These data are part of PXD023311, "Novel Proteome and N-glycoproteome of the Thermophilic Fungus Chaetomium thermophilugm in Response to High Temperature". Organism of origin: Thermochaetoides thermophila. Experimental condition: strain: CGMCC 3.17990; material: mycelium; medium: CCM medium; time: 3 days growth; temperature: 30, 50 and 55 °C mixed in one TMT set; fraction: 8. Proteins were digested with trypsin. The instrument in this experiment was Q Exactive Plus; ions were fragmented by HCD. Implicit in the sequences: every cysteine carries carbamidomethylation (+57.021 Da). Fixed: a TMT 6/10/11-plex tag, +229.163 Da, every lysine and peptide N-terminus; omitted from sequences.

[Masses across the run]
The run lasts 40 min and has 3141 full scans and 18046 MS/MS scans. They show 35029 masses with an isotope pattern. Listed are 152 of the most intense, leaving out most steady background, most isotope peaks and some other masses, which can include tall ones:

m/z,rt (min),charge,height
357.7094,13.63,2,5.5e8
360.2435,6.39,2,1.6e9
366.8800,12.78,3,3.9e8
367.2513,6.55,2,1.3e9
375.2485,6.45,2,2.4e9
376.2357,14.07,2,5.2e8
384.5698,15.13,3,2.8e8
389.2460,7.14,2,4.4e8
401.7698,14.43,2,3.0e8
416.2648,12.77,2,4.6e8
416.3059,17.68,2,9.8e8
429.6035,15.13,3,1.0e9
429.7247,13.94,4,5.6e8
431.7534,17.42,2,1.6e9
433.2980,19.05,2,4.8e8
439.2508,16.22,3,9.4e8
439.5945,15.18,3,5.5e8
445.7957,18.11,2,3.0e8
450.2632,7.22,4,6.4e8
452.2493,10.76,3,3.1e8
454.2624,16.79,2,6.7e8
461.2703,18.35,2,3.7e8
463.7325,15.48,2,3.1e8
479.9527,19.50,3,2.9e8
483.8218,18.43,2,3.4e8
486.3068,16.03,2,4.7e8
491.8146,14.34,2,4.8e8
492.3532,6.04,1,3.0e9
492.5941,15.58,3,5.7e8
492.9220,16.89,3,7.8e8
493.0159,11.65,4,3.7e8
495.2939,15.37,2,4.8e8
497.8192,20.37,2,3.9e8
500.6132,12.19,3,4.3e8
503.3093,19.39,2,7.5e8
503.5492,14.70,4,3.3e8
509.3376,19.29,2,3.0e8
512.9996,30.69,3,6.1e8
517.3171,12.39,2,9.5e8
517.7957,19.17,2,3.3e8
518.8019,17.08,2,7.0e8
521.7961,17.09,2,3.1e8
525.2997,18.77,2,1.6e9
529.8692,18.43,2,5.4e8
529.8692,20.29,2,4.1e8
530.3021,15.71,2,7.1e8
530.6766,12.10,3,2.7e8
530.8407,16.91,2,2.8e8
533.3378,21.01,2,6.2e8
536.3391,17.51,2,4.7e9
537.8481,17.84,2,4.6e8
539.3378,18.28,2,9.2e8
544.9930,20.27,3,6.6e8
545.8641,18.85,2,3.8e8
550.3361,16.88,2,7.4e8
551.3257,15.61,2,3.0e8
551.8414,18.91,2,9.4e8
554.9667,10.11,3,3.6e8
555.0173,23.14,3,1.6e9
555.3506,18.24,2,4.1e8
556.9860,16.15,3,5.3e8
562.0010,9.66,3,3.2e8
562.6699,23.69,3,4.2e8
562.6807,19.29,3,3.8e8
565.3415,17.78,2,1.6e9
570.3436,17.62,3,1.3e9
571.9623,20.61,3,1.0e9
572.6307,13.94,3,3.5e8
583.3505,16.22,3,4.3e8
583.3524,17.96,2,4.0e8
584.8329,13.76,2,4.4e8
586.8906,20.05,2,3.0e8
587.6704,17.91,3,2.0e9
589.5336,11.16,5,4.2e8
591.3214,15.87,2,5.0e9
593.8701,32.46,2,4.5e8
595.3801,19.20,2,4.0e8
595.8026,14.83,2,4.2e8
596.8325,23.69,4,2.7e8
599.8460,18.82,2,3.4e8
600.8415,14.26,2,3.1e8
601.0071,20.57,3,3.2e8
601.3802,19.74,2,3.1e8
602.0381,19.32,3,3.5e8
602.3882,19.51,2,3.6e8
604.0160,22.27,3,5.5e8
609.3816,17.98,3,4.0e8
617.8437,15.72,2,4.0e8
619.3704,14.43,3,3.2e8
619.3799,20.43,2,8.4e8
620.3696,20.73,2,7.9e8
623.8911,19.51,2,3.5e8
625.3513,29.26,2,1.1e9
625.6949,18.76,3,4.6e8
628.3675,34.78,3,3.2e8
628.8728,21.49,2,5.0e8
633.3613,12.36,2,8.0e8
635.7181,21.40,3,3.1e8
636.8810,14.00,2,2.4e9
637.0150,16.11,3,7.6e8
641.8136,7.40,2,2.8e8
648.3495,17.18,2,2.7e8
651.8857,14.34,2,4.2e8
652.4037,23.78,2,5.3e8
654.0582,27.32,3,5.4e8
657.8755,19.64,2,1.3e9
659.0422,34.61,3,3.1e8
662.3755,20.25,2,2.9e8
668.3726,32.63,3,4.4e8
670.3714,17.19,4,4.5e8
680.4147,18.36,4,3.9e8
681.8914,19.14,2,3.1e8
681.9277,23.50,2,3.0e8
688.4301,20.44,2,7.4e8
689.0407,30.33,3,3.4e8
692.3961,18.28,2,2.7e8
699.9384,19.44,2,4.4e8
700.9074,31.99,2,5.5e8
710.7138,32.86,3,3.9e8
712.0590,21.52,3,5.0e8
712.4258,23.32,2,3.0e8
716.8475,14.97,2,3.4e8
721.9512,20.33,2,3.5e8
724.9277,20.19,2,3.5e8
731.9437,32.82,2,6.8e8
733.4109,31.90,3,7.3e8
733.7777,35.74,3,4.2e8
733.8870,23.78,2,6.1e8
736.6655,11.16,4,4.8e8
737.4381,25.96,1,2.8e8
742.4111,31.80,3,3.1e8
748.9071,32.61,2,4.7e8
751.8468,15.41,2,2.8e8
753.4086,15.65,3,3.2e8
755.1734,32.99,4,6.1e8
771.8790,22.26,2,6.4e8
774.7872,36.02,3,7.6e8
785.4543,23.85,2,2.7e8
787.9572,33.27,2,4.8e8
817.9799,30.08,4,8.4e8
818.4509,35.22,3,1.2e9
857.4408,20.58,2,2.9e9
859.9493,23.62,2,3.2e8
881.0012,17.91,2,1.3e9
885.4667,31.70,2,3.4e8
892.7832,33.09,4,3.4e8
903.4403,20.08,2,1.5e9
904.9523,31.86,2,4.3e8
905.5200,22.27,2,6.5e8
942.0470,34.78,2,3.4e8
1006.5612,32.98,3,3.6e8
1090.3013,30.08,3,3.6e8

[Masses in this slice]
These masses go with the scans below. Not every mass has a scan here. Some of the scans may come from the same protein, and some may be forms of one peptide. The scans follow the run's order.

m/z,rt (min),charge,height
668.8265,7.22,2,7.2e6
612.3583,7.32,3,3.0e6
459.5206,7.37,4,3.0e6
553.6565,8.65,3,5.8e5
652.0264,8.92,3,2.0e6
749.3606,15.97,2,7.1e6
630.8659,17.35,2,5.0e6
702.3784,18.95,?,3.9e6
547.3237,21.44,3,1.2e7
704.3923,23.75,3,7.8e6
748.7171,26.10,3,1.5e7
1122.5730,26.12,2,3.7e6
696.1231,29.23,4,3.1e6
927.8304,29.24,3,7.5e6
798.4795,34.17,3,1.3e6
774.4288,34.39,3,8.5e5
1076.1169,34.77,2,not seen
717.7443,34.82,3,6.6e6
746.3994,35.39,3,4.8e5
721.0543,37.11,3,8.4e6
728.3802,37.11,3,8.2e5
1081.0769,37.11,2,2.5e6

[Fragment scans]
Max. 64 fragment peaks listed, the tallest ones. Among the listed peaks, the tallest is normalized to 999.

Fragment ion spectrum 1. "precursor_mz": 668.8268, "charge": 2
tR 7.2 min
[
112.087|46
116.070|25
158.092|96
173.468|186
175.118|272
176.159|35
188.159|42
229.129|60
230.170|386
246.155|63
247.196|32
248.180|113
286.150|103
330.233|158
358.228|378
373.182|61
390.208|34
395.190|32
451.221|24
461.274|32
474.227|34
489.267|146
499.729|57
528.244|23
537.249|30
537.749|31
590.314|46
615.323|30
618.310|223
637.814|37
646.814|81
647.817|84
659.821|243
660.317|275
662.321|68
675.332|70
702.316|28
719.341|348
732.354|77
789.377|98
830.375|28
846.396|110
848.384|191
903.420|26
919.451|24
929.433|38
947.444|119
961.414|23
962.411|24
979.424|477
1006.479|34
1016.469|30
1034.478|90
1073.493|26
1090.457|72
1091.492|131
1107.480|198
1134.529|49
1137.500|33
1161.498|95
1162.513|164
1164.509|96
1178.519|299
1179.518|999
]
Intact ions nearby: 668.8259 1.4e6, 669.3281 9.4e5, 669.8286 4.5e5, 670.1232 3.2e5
What each peak is: 175.118 (y1+), 246.155 (y2+), 390.208 (y4+), 662.321 (y8+), 719.341 (y9+), 848.384 (y10+), 979.424 (y11+), 358.228 (b1+), 489.267 (b2+), 618.310 (b3+), 675.332 (b4+), 732.354 (b5+), 789.377 (b6+), 846.396 (b7+), 947.444 (b8+), 1034.478 (b9+), 1091.492 (b10+), 158.092 (y1-NH3+), 229.129 (y2-NH3+), 286.150 (y3-NH3+), 373.182 (y4-NH3+), 474.227 (y5-NH3+), 702.316 (y9-NH3+), 830.375 (y10-H2O+), 961.414 (y11-H2O+), 929.433 (b8-H2O+), 1016.469 (b9-H2O+), 1073.493 (b10-H2O+), 330.233 (a1+), 461.274 (a2+), 590.314 (a3+), 919.451 (a8+), 1006.479 (a9+), 659.821 (prec-H2O++), 660.317 (prec-NH3++), 112.087 (immonium R-NH3), 230.170 (intact tag), 962.411 (y11-H2O+ M+1)
Leading candidate: QMEGGGGTSGAR [very strong]

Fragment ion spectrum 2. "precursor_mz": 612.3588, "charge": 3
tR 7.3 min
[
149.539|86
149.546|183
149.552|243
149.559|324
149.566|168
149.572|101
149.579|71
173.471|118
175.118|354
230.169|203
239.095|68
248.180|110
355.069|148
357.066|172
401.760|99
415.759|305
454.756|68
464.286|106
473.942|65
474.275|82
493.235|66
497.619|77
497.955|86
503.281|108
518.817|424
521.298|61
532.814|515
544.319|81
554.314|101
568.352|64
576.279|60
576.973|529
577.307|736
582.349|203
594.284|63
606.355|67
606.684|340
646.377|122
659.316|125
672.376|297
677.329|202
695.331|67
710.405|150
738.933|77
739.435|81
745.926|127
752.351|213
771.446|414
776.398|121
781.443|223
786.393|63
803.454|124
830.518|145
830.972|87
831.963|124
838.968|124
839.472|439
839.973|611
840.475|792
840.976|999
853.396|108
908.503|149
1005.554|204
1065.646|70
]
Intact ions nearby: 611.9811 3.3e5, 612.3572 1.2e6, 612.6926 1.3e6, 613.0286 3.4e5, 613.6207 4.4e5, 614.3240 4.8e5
What each peak is: 175.118 (y1+), 544.319 (y5+), 672.376 (y6+), 771.446 (y7+), 908.503 (y8+), 454.756 (y8++), 1005.554 (y9+), 503.281 (y9++), 738.933 (y11++), 830.518 (b3+), 415.759 (b3++), 464.286 (b4++), 532.814 (b5++), 582.349 (b6++), 646.377 (b7++), 710.405 (b8++), 745.926 (b9++), 781.443 (b10++), 830.972 (b11++), 606.355 (prec-H2O+++), 606.684 (prec-NH3+++), 230.169 (intact tag), 739.435 (y11++ M+1)
Leading candidate: EKNPHVQQAAVR [very strong]

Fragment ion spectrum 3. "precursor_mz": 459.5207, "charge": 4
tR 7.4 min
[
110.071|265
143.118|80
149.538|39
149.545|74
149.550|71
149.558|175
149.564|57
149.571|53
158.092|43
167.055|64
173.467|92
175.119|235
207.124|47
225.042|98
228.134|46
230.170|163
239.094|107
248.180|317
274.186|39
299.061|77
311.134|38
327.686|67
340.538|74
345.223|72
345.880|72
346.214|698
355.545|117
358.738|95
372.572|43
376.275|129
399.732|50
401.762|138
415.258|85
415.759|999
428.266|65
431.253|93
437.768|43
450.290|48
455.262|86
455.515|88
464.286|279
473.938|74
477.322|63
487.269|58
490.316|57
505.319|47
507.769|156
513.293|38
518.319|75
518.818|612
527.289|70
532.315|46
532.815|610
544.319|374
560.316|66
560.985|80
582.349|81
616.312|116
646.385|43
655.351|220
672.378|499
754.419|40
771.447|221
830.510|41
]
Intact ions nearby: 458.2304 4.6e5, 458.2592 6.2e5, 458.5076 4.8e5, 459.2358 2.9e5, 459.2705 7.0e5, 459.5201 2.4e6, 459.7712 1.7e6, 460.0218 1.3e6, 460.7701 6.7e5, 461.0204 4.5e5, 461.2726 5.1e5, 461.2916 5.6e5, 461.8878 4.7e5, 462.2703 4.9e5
The same neutral mass as scan 2, at another charge and at about the same time. Shared peaks include scan 2's b4++, b5++, b6++, b7++, y1+, y5+, y6+ and y7+.
What each peak is: 175.119 (y1+), 274.186 (y2+), 345.223 (y3+), 544.319 (y5+), 672.378 (y6+), 771.447 (y7+), 358.738 (b2++), 830.510 (b3+), 415.759 (b3++), 464.286 (b4++), 532.815 (b5++), 355.545 (b5+++), 582.349 (b6++), 646.385 (b7++), 431.253 (b7+++), 473.938 (b8+++), 158.092 (y1-NH3+), 527.289 (y5-NH3+), 655.351 (y6-NH3+), 754.419 (y7-NH3+), 455.262 (prec-NH3++++), 228.134 (int(VQ)), 110.071 (immonium H), 230.170 (intact tag), 455.515 (prec-NH3++++ M+1)
Leading candidate: EKNPHVQQAAVR [very strong]

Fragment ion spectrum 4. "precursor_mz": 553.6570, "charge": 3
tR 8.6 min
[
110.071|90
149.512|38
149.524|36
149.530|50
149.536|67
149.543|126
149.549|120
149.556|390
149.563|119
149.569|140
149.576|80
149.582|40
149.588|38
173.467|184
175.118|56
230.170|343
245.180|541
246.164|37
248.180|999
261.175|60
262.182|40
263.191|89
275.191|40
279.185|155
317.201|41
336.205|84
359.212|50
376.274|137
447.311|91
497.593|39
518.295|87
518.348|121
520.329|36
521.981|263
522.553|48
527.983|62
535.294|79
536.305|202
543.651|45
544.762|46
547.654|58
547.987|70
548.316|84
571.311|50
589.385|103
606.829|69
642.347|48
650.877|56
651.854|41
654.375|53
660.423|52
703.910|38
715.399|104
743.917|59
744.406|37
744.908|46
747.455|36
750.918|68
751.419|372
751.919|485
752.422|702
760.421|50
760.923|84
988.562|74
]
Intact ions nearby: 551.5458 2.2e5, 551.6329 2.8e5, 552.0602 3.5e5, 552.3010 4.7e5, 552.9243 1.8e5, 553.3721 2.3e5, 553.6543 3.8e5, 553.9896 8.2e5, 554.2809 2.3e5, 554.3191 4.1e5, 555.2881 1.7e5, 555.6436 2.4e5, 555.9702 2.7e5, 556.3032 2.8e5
What each peak is: 376.274 (y1+), 447.311 (y2+), 518.348 (y3+), 589.385 (y4+), 660.423 (y5+), 747.455 (y6+), 988.562 (y9+), 650.877 (y12++), 359.212 (b1+), 336.205 (b4++), 571.311 (b10++), 606.829 (b11++), 642.347 (b12++), 654.375 (b4-NH3+), 547.654 (prec-H2O+++), 230.170 (intact tag), 547.987 (prec-H2O+++ M+1)
Leading candidate: EVGRPGSSAAAAK [very strong]

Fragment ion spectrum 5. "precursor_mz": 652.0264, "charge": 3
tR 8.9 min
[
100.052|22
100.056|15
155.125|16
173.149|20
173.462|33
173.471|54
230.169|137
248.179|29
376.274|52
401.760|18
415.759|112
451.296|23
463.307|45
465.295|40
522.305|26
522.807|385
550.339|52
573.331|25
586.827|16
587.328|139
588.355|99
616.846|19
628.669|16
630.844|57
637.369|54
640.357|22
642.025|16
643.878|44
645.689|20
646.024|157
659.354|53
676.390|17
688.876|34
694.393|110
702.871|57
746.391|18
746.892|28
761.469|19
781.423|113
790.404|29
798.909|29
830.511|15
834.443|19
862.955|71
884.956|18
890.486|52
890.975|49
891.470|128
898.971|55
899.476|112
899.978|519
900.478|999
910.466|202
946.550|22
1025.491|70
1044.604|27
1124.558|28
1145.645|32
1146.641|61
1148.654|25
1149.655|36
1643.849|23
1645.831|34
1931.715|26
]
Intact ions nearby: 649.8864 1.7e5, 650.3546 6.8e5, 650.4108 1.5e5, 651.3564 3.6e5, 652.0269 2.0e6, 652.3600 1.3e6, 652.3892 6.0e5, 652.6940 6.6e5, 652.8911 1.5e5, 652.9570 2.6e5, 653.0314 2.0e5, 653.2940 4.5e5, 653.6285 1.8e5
What each peak is: 376.274 (y1+), 463.307 (y2+), 550.339 (y3+), 637.369 (y4+), 694.393 (y5+), 781.423 (y6+), 910.466 (y7+), 1025.491 (y8+), 1124.558 (y9+), 834.443 (y12++), 830.511 (b4+), 415.759 (b4++), 465.295 (b5++), 1044.604 (b6+), 522.807 (b6++), 587.328 (b7++), 630.844 (b8++), 659.354 (b9++), 702.871 (b10++), 746.391 (b11++), 646.024 (prec-H2O+++), 230.169 (intact tag), 746.892 (b11++ M+1)
Leading candidate: GKGEVDESGSSSK [very strong]

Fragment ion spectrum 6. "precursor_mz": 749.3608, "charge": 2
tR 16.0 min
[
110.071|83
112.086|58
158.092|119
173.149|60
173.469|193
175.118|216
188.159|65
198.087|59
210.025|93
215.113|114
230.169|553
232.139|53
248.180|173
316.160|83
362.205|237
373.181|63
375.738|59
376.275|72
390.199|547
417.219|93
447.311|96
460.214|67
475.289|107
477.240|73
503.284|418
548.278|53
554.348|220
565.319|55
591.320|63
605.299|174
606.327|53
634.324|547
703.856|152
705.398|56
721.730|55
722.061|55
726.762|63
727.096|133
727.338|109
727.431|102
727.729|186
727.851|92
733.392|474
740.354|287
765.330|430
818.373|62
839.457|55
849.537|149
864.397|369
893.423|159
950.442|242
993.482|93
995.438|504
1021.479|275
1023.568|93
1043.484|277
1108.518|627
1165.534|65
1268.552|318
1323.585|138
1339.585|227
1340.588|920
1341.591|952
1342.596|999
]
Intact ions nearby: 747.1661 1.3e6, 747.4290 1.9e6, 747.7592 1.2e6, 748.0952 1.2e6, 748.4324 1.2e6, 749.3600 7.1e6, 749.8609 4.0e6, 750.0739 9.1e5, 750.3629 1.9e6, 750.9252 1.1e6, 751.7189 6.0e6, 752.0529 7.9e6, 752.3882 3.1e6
What each peak is: 175.118 (y1+), 232.139 (y2+), 477.240 (y5+), 548.278 (y6+), 605.299 (y7+), 765.330 (y8+), 864.397 (y9+), 995.438 (y10+), 390.199 (b1+), 503.284 (b2+), 634.324 (b3+), 733.392 (b4+), 893.423 (b5+), 950.442 (b6+), 1021.479 (b7+), 1108.518 (b8+), 1165.534 (b9+), 158.092 (y1-NH3+), 215.113 (y2-NH3+), 316.160 (y3-NH3+), 373.181 (y4-NH3+), 460.214 (y5-NH3+), 362.205 (a1+), 475.289 (a2+), 606.327 (a3+), 705.398 (a4+), 993.482 (a7+), 740.354 (prec-H2O++), 112.086 (immonium R-NH3), 230.169 (intact tag)
Leading candidate: CLMVCGASGTGR [very strong]

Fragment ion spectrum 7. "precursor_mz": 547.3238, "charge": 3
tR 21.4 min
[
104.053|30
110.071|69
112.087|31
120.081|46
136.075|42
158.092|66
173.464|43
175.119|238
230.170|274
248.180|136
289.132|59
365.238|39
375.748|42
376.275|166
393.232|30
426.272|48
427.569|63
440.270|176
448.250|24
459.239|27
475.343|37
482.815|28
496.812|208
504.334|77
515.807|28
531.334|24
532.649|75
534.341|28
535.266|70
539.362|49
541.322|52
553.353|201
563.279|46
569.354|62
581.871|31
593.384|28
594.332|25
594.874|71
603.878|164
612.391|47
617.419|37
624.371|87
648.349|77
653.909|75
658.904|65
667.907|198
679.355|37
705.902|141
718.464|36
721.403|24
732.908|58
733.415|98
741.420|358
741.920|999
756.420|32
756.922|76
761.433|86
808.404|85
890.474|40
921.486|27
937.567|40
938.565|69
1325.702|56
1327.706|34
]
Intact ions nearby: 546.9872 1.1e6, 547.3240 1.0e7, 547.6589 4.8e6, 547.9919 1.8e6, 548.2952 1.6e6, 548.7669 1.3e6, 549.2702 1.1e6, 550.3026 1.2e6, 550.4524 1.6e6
What each peak is: 175.119 (y1+), 535.266 (y4+), 648.349 (y5+), 761.433 (y6+), 890.474 (y7+), 624.371 (y8++), 393.232 (b1+), 375.748 (b2++), 440.270 (b3++), 496.812 (b4++), 553.353 (b5++), 603.878 (b6++), 667.907 (b7++), 158.092 (y1-NH3+), 289.132 (y2-NH3+), 594.874 (b6-H2O++), 658.904 (b7-H2O++), 365.238 (a1+), 541.322 (prec-H2O+++), 104.053 (immonium M), 112.087 (immonium R-NH3), 136.075 (immonium Y), 230.170 (intact tag)
Leading candidate: YKELITQMR [very strong]

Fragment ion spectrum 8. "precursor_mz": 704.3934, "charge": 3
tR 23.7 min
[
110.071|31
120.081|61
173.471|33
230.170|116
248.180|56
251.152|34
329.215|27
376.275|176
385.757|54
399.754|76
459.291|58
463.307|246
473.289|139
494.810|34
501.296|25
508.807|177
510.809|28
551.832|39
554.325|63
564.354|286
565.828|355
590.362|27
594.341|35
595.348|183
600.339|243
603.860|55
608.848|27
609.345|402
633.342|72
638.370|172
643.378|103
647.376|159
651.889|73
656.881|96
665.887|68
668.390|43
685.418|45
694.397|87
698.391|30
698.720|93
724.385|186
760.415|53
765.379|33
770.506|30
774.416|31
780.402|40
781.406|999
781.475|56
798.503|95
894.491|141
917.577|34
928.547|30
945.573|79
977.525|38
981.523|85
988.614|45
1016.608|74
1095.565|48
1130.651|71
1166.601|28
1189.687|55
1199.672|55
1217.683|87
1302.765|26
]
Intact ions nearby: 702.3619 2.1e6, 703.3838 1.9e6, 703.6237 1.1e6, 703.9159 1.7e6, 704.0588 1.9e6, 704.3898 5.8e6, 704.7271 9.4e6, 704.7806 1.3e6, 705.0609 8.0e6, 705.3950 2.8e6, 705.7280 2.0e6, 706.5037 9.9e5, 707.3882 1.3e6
What each peak is: 376.275 (y1+), 463.307 (y2+), 564.354 (y3+), 724.385 (y4+), 781.406 (y5+), 894.491 (y6+), 981.523 (y7+), 1095.565 (y8+), 1166.601 (y9+), 501.296 (b2+), 251.152 (b2++), 685.418 (b4+), 798.503 (b5+), 399.754 (b5++), 945.573 (b6+), 473.289 (b6++), 1016.608 (b7+), 508.807 (b7++), 1130.651 (b8+), 565.828 (b8++), 1217.683 (b9+), 609.345 (b9++), 665.887 (b10++), 694.397 (b11++), 774.416 (b12++), 554.325 (b3-H2O+), 668.390 (b4-NH3+), 781.475 (b5-NH3+), 928.547 (b6-NH3+), 1199.672 (b9-H2O+), 600.339 (b9-H2O++), 656.881 (b10-H2O++), 770.506 (a5+), 917.577 (a6+), 988.614 (a7+), 1189.687 (a9+), 698.391 (prec-H2O+++), 698.720 (prec-NH3+++), 120.081 (immonium F), 230.170 (intact tag)
Leading candidate: RDALLFANSIGCTSK [very strong]

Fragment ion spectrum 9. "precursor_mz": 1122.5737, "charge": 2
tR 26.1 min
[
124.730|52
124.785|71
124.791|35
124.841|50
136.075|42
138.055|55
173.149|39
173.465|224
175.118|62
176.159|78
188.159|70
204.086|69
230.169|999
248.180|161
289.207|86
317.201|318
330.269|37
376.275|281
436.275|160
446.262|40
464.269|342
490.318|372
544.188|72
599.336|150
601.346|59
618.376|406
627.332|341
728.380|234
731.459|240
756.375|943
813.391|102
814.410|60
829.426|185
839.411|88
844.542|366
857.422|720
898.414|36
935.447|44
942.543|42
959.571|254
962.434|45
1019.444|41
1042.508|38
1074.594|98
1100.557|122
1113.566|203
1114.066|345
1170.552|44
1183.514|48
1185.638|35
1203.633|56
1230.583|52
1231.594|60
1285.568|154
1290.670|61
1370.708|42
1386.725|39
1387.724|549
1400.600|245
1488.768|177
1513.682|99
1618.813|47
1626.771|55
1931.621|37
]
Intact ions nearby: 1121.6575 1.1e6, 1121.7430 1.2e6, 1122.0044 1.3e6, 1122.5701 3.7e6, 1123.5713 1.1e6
What each peak is: 376.275 (y1+), 490.318 (y2+), 618.376 (y3+), 731.459 (y4+), 844.542 (y5+), 959.571 (y6+), 1074.594 (y7+), 1203.633 (y8+), 1290.670 (y9+), 1387.724 (y10+), 1488.768 (y11+), 317.201 (b1+), 464.269 (b2+), 627.332 (b3+), 756.375 (b4+), 857.422 (b5+), 1170.552 (b8+), 1285.568 (b9+), 1400.600 (b10+), 1513.682 (b11+), 1626.771 (b12+), 601.346 (y3-NH3+), 942.543 (y6-NH3+), 1185.638 (y8-H2O+), 1370.708 (y10-NH3+), 446.262 (b2-H2O+), 839.411 (b5-H2O+), 289.207 (a1+), 436.275 (a2+), 599.336 (a3+), 728.380 (a4+), 829.426 (a5+), 1113.566 (prec-H2O++), 1114.066 (prec-NH3++), 544.188 (int(PSEDD)), 136.075 (immonium Y), 230.169 (intact tag)
Leading candidate: SFYETPSEDDLLQNK [very strong]

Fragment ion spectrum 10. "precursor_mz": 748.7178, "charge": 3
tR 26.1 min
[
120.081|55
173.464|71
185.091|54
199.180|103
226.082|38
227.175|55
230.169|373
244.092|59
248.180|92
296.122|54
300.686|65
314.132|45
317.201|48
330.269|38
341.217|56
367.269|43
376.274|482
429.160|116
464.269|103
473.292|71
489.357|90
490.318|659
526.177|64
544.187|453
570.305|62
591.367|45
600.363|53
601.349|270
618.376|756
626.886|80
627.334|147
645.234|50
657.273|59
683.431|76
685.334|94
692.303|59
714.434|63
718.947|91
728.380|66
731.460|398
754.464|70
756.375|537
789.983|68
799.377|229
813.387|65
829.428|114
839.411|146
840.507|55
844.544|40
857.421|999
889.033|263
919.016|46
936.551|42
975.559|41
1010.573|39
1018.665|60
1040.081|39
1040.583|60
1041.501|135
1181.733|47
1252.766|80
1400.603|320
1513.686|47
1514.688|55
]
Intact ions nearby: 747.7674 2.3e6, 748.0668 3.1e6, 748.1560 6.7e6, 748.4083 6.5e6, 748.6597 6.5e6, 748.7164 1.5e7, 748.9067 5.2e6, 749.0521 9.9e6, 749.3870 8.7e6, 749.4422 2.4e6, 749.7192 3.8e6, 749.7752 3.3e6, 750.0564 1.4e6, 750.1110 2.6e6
Same neutral mass as scan 9, at another charge and at about the same time. Shared peaks include that scan's b5+, b10+, b11+, y1+, y2+, y3+, y4+ and y5+.
What each peak is: 376.274 (y1+), 490.318 (y2+), 618.376 (y3+), 731.460 (y4+), 844.544 (y5+), 317.201 (b1+), 464.269 (b2+), 627.334 (b3+), 756.375 (b4+), 857.421 (b5+), 1041.501 (b7+), 1400.603 (b10+), 1513.686 (b11+), 473.292 (y2-NH3+), 600.363 (y3-H2O+), 601.349 (y3-NH3+), 714.434 (y4-NH3+), 839.411 (b5-H2O+), 728.380 (a4+), 829.428 (a5+), 185.091 (int(PS)), 199.180 (int(LL-CO)), 227.175 (int(LL)), 296.122 (int(PSE-H2O)), 314.132 (int(PSE)), 429.160 (int(PSED)), 544.187 (int(PSEDD)), 657.273 (int(PSEDDL)), 120.081 (immonium F), 230.169 (intact tag), 1514.688 (b11+ M+1)
Leading candidate: SFYETPSEDDLLQNK [very strong]

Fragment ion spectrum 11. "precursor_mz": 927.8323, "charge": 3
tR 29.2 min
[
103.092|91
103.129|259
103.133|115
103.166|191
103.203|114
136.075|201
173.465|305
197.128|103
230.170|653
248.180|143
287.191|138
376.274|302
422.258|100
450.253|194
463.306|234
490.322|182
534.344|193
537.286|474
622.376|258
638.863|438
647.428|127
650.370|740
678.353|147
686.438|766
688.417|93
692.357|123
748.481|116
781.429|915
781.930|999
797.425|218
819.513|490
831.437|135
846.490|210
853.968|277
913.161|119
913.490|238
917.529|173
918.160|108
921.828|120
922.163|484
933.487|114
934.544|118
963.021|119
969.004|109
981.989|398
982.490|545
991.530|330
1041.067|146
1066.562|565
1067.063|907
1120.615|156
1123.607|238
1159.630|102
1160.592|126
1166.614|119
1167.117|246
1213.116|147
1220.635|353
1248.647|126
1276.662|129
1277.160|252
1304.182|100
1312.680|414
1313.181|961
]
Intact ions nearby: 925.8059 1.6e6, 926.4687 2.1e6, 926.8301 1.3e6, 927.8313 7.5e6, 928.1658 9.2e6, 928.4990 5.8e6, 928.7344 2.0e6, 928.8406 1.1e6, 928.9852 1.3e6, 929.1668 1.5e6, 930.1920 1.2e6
What each peak is: 376.274 (y1+), 463.306 (y2+), 534.344 (y3+), 647.428 (y4+), 748.481 (y5+), 819.513 (y6+), 934.544 (y7+), 1120.615 (y8+), 638.863 (y9++), 781.429 (y12++), 1066.562 (y18++), 1166.614 (y20++), 287.191 (b1+), 450.253 (b2+), 537.286 (b3+), 650.370 (b4+), 846.490 (b6+), 917.529 (b7+), 1220.635 (b10+), 831.437 (b14++), 981.989 (b16++), 422.258 (a2+), 622.376 (a4+), 921.828 (prec-H2O+++), 922.163 (prec-NH3+++), 197.128 (int(PV)), 136.075 (immonium Y), 230.170 (intact tag), 781.930 (y12++ M+1), 982.490 (b16++ M+1), 1067.063 (y18++ M+1), 1167.117 (y20++ M+1)
Leading candidate: GYSLPVATSDLGDRWDATLASK [very strong]

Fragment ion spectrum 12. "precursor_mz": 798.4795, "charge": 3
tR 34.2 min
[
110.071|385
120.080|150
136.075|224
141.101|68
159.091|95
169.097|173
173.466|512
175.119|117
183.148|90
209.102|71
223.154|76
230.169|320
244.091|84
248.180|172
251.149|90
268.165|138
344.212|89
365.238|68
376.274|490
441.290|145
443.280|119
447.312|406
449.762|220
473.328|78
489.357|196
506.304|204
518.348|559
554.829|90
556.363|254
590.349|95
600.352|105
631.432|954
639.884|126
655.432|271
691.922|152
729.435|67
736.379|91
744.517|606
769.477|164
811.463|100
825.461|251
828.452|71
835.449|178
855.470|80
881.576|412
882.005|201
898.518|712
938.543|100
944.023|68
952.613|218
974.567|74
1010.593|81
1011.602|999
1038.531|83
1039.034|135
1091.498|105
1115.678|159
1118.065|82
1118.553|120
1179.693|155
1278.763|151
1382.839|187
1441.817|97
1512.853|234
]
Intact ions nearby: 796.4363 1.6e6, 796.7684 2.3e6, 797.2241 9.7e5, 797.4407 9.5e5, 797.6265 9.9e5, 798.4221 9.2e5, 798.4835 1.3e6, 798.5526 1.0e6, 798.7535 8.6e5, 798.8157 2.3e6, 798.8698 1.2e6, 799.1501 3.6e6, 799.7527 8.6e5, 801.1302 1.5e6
What each peak is: 376.274 (y1+), 447.312 (y2+), 518.348 (y3+), 631.432 (y4+), 744.517 (y5+), 881.576 (y6+), 441.290 (y6++), 952.613 (y7+), 1115.678 (y8+), 1382.839 (y11+), 691.922 (y11++), 344.212 (b1+), 443.280 (b2+), 556.363 (b3+), 655.432 (b4+), 769.477 (b5+), 898.518 (b6+), 1011.602 (b7+), 1179.693 (b9+), 1278.763 (b10+), 1441.817 (b11+), 1512.853 (b12+), 825.461 (b13++), 882.005 (b14++), 938.543 (b15++), 141.101 (int(PA-CO)), 169.097 (int(PA)), 209.102 (int(AH)), 223.154 (int(HL-CO)), 244.091 (int(NE)), 251.149 (int(HL)), 268.165 (int(PAV)), 110.071 (immonium H), 136.075 (immonium Y), 230.169 (intact tag)
Leading candidate: NVLVNELPAVYAHLLAAK [very strong]

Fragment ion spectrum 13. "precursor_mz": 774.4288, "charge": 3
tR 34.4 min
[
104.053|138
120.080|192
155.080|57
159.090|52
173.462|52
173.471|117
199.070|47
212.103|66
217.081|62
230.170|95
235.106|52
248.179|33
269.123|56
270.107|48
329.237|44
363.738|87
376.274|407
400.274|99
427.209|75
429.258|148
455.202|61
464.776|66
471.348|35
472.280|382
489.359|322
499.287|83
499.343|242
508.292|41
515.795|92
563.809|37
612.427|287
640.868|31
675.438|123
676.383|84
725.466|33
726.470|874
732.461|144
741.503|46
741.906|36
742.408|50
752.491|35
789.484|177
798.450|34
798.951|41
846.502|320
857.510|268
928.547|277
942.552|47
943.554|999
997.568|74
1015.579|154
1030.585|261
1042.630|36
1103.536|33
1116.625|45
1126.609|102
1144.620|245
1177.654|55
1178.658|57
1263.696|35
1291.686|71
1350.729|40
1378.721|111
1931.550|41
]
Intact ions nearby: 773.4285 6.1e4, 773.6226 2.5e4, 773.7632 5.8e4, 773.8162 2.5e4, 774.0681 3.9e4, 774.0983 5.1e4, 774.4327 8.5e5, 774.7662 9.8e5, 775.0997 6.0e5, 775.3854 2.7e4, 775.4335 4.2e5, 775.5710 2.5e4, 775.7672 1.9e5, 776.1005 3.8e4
What each peak is: 376.274 (y1+), 489.359 (y2+), 675.438 (y3+), 732.461 (y4+), 789.484 (y5+), 846.502 (y6+), 943.554 (y7+), 472.280 (y7++), 1030.585 (y8+), 515.795 (y8++), 1177.654 (y9+), 329.237 (b1+), 400.274 (b2+), 499.343 (b3+), 612.427 (b4+), 726.470 (b5+), 857.510 (b6+), 928.547 (b7+), 1015.579 (b8+), 1144.620 (b9+), 1291.686 (b10+), 1378.721 (b11+), 997.568 (b8-H2O+), 1126.609 (b9-H2O+), 471.348 (a3+), 1116.625 (a9+), 1263.696 (a10+), 1350.729 (a11+), 155.080 (int(PG)), 199.070 (int(SE-H2O)), 212.103 (int(PGG)), 217.081 (int(SE)), 235.106 (int(FS)), 269.123 (int(PGGG)), 455.202 (int(PGGGW)), 104.053 (immonium M), 120.080 (immonium F), 159.090 (immonium W), 230.170 (intact tag), 1178.658 (y9+ M+1)
Leading candidate: VAVLNMASEFSPGGGWLK [very strong]

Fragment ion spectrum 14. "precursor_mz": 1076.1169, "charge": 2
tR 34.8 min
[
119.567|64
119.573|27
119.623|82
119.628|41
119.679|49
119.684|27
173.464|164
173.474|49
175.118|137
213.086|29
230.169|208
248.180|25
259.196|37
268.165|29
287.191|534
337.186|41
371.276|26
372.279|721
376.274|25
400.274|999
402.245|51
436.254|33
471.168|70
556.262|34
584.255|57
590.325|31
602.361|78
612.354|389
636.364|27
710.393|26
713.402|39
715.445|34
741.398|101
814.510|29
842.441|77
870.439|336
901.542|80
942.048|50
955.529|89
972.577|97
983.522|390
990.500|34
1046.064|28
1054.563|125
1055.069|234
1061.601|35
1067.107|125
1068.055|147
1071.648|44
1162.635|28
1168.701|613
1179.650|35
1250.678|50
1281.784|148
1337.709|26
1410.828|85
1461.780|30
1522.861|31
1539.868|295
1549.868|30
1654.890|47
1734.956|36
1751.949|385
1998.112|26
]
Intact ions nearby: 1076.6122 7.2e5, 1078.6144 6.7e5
What each peak is: 175.118 (y1+), 402.245 (y4+), 602.361 (y6+), 715.445 (y7+), 814.510 (y8+), 901.542 (y9+), 972.577 (y10+), 1071.648 (y11+), 1168.701 (y12+), 1281.784 (y13+), 1410.828 (y14+), 1539.868 (y15+), 1654.890 (y16+), 1751.949 (y17+), 287.191 (b1+), 400.274 (b2+), 612.354 (b4+), 741.398 (b5+), 870.439 (b6+), 983.522 (b7+), 1179.650 (b9+), 1250.678 (b10+), 1337.709 (b11+), 1549.868 (b13+), 259.196 (a1+), 372.279 (a2+), 713.402 (a5+), 842.441 (a6+), 955.529 (a7+), 1067.107 (prec-H2O++), 213.086 (int(PD)), 268.165 (int(PVA)), 471.168 (int(PDEE)), 584.255 (int(PDEEL)), 230.169 (intact tag)
Leading candidate: GIPDEELPVASVLSIAGVR [very strong]

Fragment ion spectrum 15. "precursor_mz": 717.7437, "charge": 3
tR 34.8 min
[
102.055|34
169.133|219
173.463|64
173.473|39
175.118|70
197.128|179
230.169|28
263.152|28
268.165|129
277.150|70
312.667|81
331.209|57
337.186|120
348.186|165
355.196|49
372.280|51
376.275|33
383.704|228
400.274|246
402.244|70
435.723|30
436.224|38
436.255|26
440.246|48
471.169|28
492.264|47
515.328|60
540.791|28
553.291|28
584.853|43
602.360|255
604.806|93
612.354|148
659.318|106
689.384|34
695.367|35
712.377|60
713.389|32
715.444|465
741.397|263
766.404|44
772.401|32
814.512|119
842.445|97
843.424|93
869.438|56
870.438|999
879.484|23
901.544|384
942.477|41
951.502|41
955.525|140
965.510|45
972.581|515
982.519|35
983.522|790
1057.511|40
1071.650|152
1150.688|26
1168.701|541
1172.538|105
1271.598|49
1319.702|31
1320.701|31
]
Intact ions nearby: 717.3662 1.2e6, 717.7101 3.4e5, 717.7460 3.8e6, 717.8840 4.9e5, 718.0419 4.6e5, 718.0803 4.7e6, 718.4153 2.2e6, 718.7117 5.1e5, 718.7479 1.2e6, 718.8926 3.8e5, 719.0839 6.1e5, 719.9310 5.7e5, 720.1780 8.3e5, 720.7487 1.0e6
The same neutral mass as scan 14, in a different charge state and at about the same time. The peaks in common include scan 14's y4+, y6+, y7+, y8+, y9+, y10+, y11+ and y12+.
What each peak is: 175.118 (y1+), 331.209 (y3+), 402.244 (y4+), 515.328 (y5+), 602.360 (y6+), 715.444 (y7+), 814.512 (y8+), 901.544 (y9+), 972.581 (y10+), 1071.650 (y11+), 1168.701 (y12+), 584.853 (y12++), 400.274 (b2+), 612.354 (b4+), 741.397 (b5+), 870.438 (b6+), 983.522 (b7+), 1150.688 (y12-H2O+), 965.510 (b7-H2O+), 1319.702 (b11-H2O+), 372.280 (a2+), 842.445 (a6+), 955.525 (a7+), 169.133 (int(PV-CO)), 197.128 (int(PV)), 268.165 (int(PVA)), 355.196 (int(PVAS)), 471.169 (int(PDEE)), 102.055 (immonium E), 230.169 (intact tag), 1320.701 (b11-H2O+ M+1)
Leading candidate: GIPDEELPVASVLSIAGVR [very strong]
Further peaks fit a co-eluting peptide: EGHAAALVDDVMYIFGGR (3+), giving 553.291 (b3+), 695.367 (b5+), 712.377 (y6+), 766.404 (b6+), 879.484 (b7+), 942.477 (y8+), 1057.511 (y9+), 1172.538 (y10+), 1271.598 (y11+)

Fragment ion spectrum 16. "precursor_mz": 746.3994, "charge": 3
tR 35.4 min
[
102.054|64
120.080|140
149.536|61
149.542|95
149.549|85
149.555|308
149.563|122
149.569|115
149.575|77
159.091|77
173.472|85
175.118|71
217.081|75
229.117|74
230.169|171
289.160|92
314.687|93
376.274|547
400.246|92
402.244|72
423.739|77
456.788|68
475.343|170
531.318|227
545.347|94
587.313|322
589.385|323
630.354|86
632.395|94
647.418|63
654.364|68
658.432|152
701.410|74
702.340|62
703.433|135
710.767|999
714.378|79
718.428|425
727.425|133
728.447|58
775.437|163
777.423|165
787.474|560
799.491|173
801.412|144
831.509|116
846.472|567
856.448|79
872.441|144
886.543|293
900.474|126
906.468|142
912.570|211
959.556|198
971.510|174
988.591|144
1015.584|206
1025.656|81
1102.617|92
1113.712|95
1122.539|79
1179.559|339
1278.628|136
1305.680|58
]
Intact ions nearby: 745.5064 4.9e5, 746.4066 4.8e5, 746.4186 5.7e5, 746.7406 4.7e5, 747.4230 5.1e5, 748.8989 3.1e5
What each peak is: 175.118 (y1+), 289.160 (y3+), 402.244 (y4+), 630.354 (y6+), 777.423 (y7+), 906.468 (y8+), 1122.539 (y10+), 1179.559 (y11+), 1278.628 (y12+), 531.318 (b3+), 775.437 (b5+), 846.472 (b6+), 959.556 (b7+), 102.054 (immonium E), 120.080 (immonium F), 230.169 (intact tag)
Leading candidate: GLMPFAIVGSEEFVEIGGR [very strong]
Further peaks fit a co-eluting peptide: TITLEVESSDTIENVK (3+), giving 376.274 (y1+), 475.343 (y2+), 545.347 (b3+), 589.385 (y3+), 658.432 (b4+), 718.428 (y4+), 787.474 (b5+), 831.509 (y5+), 886.543 (b6+), 1015.584 (b7+), 1102.617 (b8+)

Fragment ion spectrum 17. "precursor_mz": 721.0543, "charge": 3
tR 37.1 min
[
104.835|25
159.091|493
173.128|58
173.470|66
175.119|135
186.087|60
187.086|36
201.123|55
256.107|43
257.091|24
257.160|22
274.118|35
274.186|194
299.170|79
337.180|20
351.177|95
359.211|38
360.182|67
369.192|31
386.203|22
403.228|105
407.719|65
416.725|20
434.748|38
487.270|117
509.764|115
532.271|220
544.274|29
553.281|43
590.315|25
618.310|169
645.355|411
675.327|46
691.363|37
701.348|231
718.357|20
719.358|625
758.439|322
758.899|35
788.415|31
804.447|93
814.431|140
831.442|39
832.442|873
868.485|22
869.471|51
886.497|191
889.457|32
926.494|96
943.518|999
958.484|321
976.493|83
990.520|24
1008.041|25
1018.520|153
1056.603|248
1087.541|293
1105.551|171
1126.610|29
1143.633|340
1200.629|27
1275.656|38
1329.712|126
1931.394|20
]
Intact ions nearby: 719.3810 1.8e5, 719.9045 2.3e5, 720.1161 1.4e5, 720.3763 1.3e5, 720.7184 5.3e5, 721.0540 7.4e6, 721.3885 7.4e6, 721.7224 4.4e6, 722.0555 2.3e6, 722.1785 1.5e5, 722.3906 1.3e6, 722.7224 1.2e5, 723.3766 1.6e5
What each peak is: 175.119 (y1+), 274.186 (y2+), 403.228 (y3+), 532.271 (y4+), 645.355 (y5+), 758.439 (y6+), 886.497 (y7+), 943.518 (y8+), 1056.603 (y9+), 1143.633 (y10+), 1329.712 (y11+), 359.211 (b1+), 487.270 (b2+), 618.310 (b3+), 719.358 (b4+), 832.442 (b5+), 1018.520 (b6+), 1105.551 (b7+), 1275.656 (b9+), 257.160 (y2-NH3+), 386.203 (y3-NH3+), 868.485 (y7-H2O+), 869.471 (y7-NH3+), 434.748 (y7-H2O++), 926.494 (y8-NH3+), 1126.610 (y10-NH3+), 701.348 (b4-H2O+), 814.431 (b5-H2O+), 1087.541 (b7-H2O+), 1200.629 (b8-H2O+), 590.315 (a3+), 691.363 (a4+), 804.447 (a5+), 990.520 (a6+), 173.128 (int(SL-CO)), 186.087 (int(GQ)), 201.123 (int(SL)), 256.107 (int(WS-H2O)), 274.118 (int(WS)), 299.170 (int(LGQ)), 159.091 (immonium W)
Leading candidate: EQMTIWSLGQLLEEVR [very strong]

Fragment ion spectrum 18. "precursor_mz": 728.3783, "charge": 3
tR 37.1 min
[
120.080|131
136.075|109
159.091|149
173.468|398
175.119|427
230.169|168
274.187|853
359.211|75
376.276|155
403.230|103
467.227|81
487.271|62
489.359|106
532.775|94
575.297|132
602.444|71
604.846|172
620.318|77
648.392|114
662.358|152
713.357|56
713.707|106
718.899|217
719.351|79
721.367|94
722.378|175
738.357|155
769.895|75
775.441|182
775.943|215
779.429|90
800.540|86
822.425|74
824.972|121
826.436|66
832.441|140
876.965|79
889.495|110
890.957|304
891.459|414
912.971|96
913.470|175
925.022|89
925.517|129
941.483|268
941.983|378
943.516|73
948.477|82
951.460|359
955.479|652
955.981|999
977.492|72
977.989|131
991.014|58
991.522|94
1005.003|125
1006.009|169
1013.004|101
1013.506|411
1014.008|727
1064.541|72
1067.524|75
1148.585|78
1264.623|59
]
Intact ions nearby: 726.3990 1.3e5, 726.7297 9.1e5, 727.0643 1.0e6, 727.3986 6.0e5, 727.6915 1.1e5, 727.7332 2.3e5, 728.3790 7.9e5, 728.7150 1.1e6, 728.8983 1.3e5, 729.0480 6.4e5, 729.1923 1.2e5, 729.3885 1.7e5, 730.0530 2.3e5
What each peak is: 175.119 (y1+), 274.187 (y2+), 403.230 (y3+), 912.971 (y15++), 359.211 (b1+), 487.271 (b2+), 719.351 (b4+), 832.441 (b5+), 891.459 (y7-NH3+), 948.477 (y8-NH3+), 1148.585 (y10-NH3+), 722.378 (prec-H2O+++), 159.091 (immonium W), 230.169 (intact tag), 913.470 (y15++ M+1)
Leading candidate: EQMTIWSLGQLLEEVR and a sodium ion in place of a proton (+21.982 Da), position not fixed by the fragments [weak]

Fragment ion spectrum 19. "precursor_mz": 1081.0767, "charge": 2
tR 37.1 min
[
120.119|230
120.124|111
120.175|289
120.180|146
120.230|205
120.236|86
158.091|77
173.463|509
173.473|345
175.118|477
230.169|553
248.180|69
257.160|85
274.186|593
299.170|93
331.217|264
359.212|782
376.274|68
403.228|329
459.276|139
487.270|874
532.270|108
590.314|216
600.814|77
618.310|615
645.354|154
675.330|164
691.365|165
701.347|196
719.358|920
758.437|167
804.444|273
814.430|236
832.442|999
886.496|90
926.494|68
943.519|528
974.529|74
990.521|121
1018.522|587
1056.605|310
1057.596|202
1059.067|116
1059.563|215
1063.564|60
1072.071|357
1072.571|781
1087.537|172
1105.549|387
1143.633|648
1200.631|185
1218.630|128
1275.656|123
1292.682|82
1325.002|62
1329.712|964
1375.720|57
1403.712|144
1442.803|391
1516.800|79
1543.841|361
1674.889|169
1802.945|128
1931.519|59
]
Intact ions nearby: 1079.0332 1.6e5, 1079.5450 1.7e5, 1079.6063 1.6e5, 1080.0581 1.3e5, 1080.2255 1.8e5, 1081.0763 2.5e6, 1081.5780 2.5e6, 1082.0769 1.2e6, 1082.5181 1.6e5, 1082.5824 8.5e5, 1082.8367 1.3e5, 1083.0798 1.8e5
Same neutral mass as scan 17, in a different charge state and at about the same time. Shared peaks include that scan's y4+, y5+, y6+, y7+, y8+, y9+, y10+ and y11+.
What each peak is: 175.118 (y1+), 274.186 (y2+), 403.228 (y3+), 532.270 (y4+), 645.354 (y5+), 758.437 (y6+), 886.496 (y7+), 943.519 (y8+), 1056.605 (y9+), 1143.633 (y10+), 1329.712 (y11+), 1442.803 (y12+), 1543.841 (y13+), 1674.889 (y14+), 1802.945 (y15+), 359.212 (b1+), 487.270 (b2+), 618.310 (b3+), 719.358 (b4+), 832.442 (b5+), 1018.522 (b6+), 1105.549 (b7+), 1218.630 (b8+), 1275.656 (b9+), 1403.712 (b10+), 1516.800 (b11+), 158.091 (y1-NH3+), 257.160 (y2-NH3+), 926.494 (y8-NH3+), 701.347 (b4-H2O+), 814.430 (b5-H2O+), 1087.537 (b7-H2O+), 1200.631 (b8-H2O+), 331.217 (a1+), 459.276 (a2+), 590.314 (a3+), 691.365 (a4+), 804.444 (a5+), 990.521 (a6+), 1375.720 (a10+), 1072.071 (prec-H2O++), 1072.571 (prec-NH3++), 299.170 (int(LGQ)), 230.169 (intact tag)
Leading candidate: EQMTIWSLGQLLEEVR [very strong]

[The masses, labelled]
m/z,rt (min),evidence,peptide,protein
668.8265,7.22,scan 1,QMEGGGGTSGAR,Sugar phosphate phosphatase (G0SH40)
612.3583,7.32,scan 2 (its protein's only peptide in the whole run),EKNPHVQQAAVR,MAGE domain-containing protein (G0S134) (rests on one peptide)
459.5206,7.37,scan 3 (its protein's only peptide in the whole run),EKNPHVQQAAVR,MAGE domain-containing protein (G0S134) (rests on one peptide)
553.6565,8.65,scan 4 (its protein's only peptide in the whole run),EVGRPGSSAAAAK,NBS1 (rests on one peptide)
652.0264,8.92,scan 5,GKGEVDESGSSSK,Microbial-type PARG catalytic domain-containing protein (G0S4C6)
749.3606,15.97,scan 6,CLMVCGASGTGR,Septin-type G domain-containing protein (G0S0R8)
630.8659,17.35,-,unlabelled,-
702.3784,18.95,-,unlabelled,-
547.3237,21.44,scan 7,YKELITQMR,Sugar phosphate phosphatase (G0SH40)
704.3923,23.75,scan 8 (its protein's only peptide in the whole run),RDALLFANSIGCTSK,Uncharacterized protein (G0SHS2) (rests on one peptide)
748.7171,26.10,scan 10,SFYETPSEDDLLQNK,Sugar phosphate phosphatase (G0SH40)
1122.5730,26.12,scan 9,SFYETPSEDDLLQNK,Sugar phosphate phosphatase (G0SH40)
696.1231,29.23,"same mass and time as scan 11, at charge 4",GYSLPVATSDLGDRWDATLASK,"glucan endo-1,3-beta-D-glucosidase (G0RZS2)"
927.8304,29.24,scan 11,GYSLPVATSDLGDRWDATLASK,"glucan endo-1,3-beta-D-glucosidase (G0RZS2)"
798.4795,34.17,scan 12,NVLVNELPAVYAHLLAAK,Sugar phosphate phosphatase (G0SH40)
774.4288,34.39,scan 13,VAVLNMASEFSPGGGWLK,Microbial-type PARG catalytic domain-containing protein (G0S4C6)
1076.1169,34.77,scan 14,GIPDEELPVASVLSIAGVR,Microbial-type PARG catalytic domain-containing protein (G0S4C6)
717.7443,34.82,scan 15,GIPDEELPVASVLSIAGVR,Microbial-type PARG catalytic domain-containing protein (G0S4C6)
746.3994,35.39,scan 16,GLMPFAIVGSEEFVEIGGR,Septin-type G domain-containing protein (G0S0R8)
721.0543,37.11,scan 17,EQMTIWSLGQLLEEVR,"glucan endo-1,3-beta-D-glucosidase (G0RZS2)"
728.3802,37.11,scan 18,"EQMTIWSLGQLLEEVR and a sodium ion in place of a proton (+21.982 Da), position not fixed by the fragments (only a guess)","glucan endo-1,3-beta-D-glucosidase (G0RZS2), if the peptide is right"
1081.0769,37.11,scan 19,EQMTIWSLGQLLEEVR,"glucan endo-1,3-beta-D-glucosidase (G0RZS2)"

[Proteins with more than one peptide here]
- Scans 1, 7, 9, 10 and 12: 4 peptides of Sugar phosphate phosphatase (CTHT_0068600, G0SH40, Chaetomium thermophilum). These scans cover residues 155-163, 218-235, 308-322 and 447-458 of its 475 residues.
- Scans 5, 13, 14 and 15: 3 peptides of Microbial-type PARG catalytic domain-containing protein (CTHT_0039700, G0S4C6, Chaetomium thermophilum). These scans cover residues 129-146, 207-225 and 231-243 of its 390 residues.
- Scans 6 and 16: 2 peptides of Septin-type G domain-containing protein (CTHT_0011000, G0S0R8, Chaetomium thermophilum). These scans cover residues 21-32 and 219-237 of its 397 residues.
- Scans 11, 17 and 19: 2 peptides of glucan endo-1,3-beta-D-glucosidase (CTHT_0003990, G0RZS2, Chaetomium thermophilum). These scans cover residues 529-544 and 551-572 of its 716 residues. Scan 18 may belong here too.